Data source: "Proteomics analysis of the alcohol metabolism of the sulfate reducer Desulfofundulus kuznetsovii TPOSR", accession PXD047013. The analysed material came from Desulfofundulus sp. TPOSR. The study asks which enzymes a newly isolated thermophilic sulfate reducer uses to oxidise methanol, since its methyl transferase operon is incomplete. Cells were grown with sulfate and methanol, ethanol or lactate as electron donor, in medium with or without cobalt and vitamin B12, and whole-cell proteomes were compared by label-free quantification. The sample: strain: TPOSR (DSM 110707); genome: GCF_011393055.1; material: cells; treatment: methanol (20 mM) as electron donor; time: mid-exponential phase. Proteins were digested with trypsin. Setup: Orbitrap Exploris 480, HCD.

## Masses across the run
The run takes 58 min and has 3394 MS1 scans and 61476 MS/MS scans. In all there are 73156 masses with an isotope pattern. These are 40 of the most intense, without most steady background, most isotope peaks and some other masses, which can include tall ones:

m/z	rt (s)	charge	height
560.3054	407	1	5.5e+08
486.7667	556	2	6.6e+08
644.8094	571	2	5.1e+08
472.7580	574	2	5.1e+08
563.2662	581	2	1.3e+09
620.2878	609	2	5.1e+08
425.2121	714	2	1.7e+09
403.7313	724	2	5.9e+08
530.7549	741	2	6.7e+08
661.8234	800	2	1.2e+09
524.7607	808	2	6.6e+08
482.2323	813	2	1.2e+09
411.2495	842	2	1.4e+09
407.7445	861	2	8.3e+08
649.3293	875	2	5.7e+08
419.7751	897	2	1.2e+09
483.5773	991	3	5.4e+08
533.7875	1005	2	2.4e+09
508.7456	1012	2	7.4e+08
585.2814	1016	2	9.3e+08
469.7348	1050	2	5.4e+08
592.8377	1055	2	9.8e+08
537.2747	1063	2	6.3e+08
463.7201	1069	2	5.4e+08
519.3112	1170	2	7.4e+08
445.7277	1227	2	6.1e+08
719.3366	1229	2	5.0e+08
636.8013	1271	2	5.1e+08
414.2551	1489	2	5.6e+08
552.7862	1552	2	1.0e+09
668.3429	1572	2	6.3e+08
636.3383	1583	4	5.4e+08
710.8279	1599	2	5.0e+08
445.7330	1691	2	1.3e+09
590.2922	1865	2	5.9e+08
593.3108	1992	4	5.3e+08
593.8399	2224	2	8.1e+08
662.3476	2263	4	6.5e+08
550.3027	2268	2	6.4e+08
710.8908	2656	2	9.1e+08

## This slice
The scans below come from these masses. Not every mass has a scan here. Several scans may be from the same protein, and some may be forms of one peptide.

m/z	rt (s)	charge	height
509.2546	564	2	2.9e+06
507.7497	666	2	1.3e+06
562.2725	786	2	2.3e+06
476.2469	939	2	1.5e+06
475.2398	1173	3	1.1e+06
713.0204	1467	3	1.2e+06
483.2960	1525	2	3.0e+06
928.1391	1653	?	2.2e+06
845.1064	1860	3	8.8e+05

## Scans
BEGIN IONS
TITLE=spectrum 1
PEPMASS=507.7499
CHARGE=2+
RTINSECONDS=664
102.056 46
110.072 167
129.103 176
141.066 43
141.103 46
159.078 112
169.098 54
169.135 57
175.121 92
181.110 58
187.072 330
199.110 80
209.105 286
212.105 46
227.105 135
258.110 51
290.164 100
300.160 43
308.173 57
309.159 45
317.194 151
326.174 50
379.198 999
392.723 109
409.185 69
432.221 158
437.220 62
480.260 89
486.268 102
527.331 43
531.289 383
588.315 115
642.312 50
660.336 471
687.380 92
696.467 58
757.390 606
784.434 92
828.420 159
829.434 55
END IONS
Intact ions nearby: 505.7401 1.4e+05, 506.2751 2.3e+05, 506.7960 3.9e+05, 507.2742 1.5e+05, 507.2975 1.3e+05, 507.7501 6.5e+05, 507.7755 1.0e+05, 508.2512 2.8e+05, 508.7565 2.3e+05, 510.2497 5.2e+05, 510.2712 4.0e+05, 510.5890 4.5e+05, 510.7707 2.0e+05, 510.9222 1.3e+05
ID: ADAPEVDAAR (firm)
Source protein: L-aspartate oxidase (SAMN02745219_01075, A0A1M6DZP8, Desulfofundulus thermosubterraneus)
Marked peaks:
y1: 175.121
y3: 317.194
y4: 432.221
y5: 531.289
y6: 660.336
y7: 757.390
y7^2+: 379.198
y8: 828.420
b2: 187.072
b3: 258.110
a2: 159.078
AP-CO internal: 141.103
AP internal: 169.098
PE-CO internal: 199.110
PE internal: 227.105
PEV internal: 326.174
imm. E: 102.056

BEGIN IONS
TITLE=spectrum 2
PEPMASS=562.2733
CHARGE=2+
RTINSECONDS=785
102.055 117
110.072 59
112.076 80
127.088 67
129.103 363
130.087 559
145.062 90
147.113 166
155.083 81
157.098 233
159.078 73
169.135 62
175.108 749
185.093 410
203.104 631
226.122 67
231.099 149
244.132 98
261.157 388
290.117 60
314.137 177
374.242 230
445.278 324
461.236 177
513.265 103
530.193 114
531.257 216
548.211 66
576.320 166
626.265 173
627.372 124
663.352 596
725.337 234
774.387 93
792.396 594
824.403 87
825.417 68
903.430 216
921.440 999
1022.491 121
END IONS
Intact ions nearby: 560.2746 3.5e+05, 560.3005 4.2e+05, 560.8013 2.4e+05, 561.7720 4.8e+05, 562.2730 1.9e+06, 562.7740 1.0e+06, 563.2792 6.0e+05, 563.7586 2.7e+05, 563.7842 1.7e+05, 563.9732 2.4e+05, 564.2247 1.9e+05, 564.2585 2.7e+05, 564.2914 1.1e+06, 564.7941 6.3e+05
ID: TTEESMALNK (firm)
Source protein: Metallo-beta-lactamase family protein (SAMN02745219_00658, A0A1M6CFG6, Desulfofundulus thermosubterraneus)
Marked peaks:
y1: 147.113
y2: 261.157
y3: 374.242
y4: 445.278
y5: 576.320
y6: 663.352
y7: 792.396
y8: 921.440
y9: 1022.491
b2: 203.104
y1-H2O: 129.103
y1-NH3: 130.087
y2-NH3: 244.132
y7-H2O: 774.387
y8-H2O: 903.430
b2-H2O: 185.093
b3-H2O: 314.137
a2: 175.108
TE internal: 231.099
SMA internal: 290.117
imm. E: 102.055

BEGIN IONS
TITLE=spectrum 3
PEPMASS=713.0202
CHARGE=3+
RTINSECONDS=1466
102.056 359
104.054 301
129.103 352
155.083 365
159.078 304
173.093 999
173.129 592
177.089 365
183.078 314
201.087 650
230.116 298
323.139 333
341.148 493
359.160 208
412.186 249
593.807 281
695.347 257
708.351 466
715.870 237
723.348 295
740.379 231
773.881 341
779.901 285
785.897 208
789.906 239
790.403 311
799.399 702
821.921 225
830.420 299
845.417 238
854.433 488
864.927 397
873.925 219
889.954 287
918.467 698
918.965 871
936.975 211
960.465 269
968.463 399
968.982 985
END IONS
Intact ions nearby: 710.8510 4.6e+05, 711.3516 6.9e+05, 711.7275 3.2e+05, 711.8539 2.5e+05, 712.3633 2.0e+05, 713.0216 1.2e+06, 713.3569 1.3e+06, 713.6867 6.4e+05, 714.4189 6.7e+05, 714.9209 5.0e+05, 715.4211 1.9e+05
ID: EATGAEVLIHRDDAHMLTSA (good)
Source protein: Glyoxylase, beta-lactamase superfamily II (SAMN02745219_02307, A0A1M6IEQ9, Desulfofundulus thermosubterraneus)
Marked peaks:
y2: 177.089
y13^2+: 740.379
y14^2+: 789.906
y15^2+: 854.433
y16^2+: 889.954
y17^2+: 918.467
y18^2+: 968.982
b2: 201.087
b4: 359.160
b16^2+: 873.925
y2-H2O: 159.078
y18-NH3^2+: 960.465
b2-H2O: 183.078
b4-H2O: 341.148
b5-H2O: 412.186
b13-H2O^2+: 695.347
b15-H2O^2+: 799.399
b16-H2O^2+: 864.927
a1: 102.056
a2: 173.093
ATG internal: 230.116
imm. M: 104.054
y14^2+ isotope: 790.403
y17^2+ isotope: 918.965

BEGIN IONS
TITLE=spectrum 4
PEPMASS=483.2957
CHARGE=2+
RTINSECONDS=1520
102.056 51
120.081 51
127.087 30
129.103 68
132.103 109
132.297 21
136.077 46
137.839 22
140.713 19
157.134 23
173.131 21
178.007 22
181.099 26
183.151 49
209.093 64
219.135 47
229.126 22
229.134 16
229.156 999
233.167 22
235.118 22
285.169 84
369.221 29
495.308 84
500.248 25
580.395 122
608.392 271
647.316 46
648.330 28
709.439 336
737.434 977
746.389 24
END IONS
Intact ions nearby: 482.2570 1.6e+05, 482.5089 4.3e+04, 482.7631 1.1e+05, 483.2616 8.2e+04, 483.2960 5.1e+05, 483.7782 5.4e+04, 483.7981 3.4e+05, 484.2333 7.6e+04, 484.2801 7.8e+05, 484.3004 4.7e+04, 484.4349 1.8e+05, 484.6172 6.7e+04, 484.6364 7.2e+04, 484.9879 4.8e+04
ID: AGRPLIEPI (firm)
Source protein: Metallo-beta-lactamase family protein (SAMN02745219_00658, A0A1M6CFG6, Desulfofundulus thermosubterraneus)
Marked peaks:
y1: 132.103
y2: 229.156
b3: 285.169
b5: 495.308
b6: 608.392
b7: 737.434
b7^2+: 369.221
a6: 580.395
a7: 709.439
imm. E: 102.056

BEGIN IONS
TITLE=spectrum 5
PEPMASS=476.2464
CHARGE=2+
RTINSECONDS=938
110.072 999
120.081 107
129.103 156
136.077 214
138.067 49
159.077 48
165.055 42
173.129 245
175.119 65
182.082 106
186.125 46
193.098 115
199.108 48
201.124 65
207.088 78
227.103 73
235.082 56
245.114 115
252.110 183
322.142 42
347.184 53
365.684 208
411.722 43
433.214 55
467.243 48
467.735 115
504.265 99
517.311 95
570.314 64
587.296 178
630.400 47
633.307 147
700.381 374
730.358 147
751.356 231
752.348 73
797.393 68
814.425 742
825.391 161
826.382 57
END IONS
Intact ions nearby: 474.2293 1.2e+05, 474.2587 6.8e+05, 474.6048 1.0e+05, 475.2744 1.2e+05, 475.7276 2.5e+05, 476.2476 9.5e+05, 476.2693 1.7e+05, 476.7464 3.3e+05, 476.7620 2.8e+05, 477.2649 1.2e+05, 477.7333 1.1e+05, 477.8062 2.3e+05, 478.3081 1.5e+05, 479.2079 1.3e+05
ID: HNLWRPE (good)
Source protein: Metallo-beta-lactamase family protein (SAMN02745219_00658, A0A1M6CFG6, Desulfofundulus thermosubterraneus)
Marked peaks:
y2: 245.114
y4: 587.296
y5: 700.381
y6: 814.425
b2: 252.110
y2-H2O: 227.103
y6-NH3: 797.393
b2-NH3: 235.082
b3-H2O: 347.184
precursor-H2O^2+: 467.243
precursor-NH3^2+: 467.735
NLWR internal: 570.314
imm. H: 110.072

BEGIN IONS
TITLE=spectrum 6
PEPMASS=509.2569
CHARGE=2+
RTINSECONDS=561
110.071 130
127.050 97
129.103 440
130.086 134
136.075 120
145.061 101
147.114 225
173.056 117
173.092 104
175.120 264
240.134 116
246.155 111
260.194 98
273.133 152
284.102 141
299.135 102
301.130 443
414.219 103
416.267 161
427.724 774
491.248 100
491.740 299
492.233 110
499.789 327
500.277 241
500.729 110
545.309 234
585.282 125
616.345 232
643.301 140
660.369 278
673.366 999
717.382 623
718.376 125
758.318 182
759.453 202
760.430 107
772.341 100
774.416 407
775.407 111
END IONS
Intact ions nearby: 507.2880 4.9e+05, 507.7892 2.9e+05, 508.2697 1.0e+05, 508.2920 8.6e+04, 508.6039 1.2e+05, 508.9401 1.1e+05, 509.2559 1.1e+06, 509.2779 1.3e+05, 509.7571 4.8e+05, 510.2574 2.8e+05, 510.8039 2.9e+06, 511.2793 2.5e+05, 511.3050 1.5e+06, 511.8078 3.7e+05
ID: GDATGAEIQR (firm)
Source protein: L-aspartate oxidase (SAMN02745219_01075, A0A1M6DZP8, Desulfofundulus thermosubterraneus)
Marked peaks:
y1: 175.120
y3: 416.267
y4: 545.309
y5: 616.345
y6: 673.366
y7: 774.416
b2: 173.056
y8-H2O^2+: 414.219
a2: 145.061

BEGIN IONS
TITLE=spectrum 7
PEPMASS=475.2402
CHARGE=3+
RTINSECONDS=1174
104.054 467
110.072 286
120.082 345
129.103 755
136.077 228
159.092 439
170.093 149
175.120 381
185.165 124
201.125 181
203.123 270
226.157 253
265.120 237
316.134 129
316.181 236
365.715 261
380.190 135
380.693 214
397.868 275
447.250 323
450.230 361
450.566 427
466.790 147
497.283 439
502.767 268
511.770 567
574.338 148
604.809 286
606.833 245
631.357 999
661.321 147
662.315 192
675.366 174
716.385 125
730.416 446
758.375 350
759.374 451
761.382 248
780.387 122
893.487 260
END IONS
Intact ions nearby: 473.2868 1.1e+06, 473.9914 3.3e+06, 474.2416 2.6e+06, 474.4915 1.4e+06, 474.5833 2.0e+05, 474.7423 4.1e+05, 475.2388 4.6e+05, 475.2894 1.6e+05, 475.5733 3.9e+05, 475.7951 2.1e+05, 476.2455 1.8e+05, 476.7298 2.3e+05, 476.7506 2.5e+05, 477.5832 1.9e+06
ID: GGTWEYVGGKVDR (firm)
Source protein: a variant or close relative of S-layer homology domain-containing protein (SAMN02745219_03213, A0A1M6LQ64, Desulfofundulus thermosubterraneus)
Marked peaks:
y1: 175.120
y5: 574.338
y6: 631.357
y6^2+: 316.181
y7: 730.416
y7^2+: 365.715
y8: 893.487
y8^2+: 447.250
y9^2+: 511.770
y10^2+: 604.809
y9-H2O^2+: 502.767
imm. Y: 136.077
imm. W: 159.092

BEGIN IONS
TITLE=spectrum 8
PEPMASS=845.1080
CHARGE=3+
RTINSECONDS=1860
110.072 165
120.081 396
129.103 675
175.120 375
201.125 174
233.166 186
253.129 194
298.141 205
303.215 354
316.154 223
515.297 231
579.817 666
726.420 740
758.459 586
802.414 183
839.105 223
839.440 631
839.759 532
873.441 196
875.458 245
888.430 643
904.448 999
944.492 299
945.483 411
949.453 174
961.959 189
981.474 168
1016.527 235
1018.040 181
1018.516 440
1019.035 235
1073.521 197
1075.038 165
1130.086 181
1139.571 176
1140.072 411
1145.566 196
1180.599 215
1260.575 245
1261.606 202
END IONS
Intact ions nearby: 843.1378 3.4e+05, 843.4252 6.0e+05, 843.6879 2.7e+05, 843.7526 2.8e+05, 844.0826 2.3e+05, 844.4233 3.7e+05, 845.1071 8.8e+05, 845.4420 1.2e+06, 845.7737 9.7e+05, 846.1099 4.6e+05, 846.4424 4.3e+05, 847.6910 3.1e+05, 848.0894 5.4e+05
ID: VRELIDMGAQFDREN(deam)GQLALTR (good)
Source protein: L-aspartate oxidase (SAMN02745219_01075, A0A1M6DZP8, Desulfofundulus thermosubterraneus)
Marked peaks:
y1: 175.120
y7: 758.459
y10^2+: 579.817
y16^2+: 904.448
y17^2+: 961.959
y18^2+: 1018.516
y19^2+: 1075.038
y20^2+: 1139.571
b6: 726.420
b15^2+: 888.430
precursor-H2O^3+: 839.105
precursor-NH3^3+: 839.440
imm. F: 120.081
y20^2+ isotope: 1140.072

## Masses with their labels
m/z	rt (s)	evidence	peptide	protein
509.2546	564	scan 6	GDATGAEIQR	L-aspartate oxidase (A0A1M6DZP8)
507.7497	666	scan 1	ADAPEVDAAR	L-aspartate oxidase (A0A1M6DZP8)
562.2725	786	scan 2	TTEESMALNK	Metallo-beta-lactamase family protein (A0A1M6CFG6)
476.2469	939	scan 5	HNLWRPE	Metallo-beta-lactamase family protein (A0A1M6CFG6)
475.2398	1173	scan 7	GGTWEYVGGKVDR	a variant or close relative of S-layer homology domain-containing protein (A0A1M6LQ64)
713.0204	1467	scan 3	EATGAEVLIHRDDAHMLTSA	Glyoxylase, beta-lactamase superfamily II (A0A1M6IEQ9)
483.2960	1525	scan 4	AGRPLIEPI	Metallo-beta-lactamase family protein (A0A1M6CFG6)
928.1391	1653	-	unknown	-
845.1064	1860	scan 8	VRELIDMGAQFDREN(deam)GQLALTR	L-aspartate oxidase (A0A1M6DZP8)

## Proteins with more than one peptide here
- Scans 1, 6 and 8: 3 peptides of L-aspartate oxidase (SAMN02745219_01075, A0A1M6DZP8, Desulfofundulus thermosubterraneus). These scans cover residues 105-126, 140-149 and 425-434 of its 526 residues.
- Scans 2, 4 and 5: 3 peptides of Metallo-beta-lactamase family protein (SAMN02745219_00658, A0A1M6CFG6, Desulfofundulus thermosubterraneus). These scans cover residues 117-125, 320-329 and 354-360 of its 520 residues.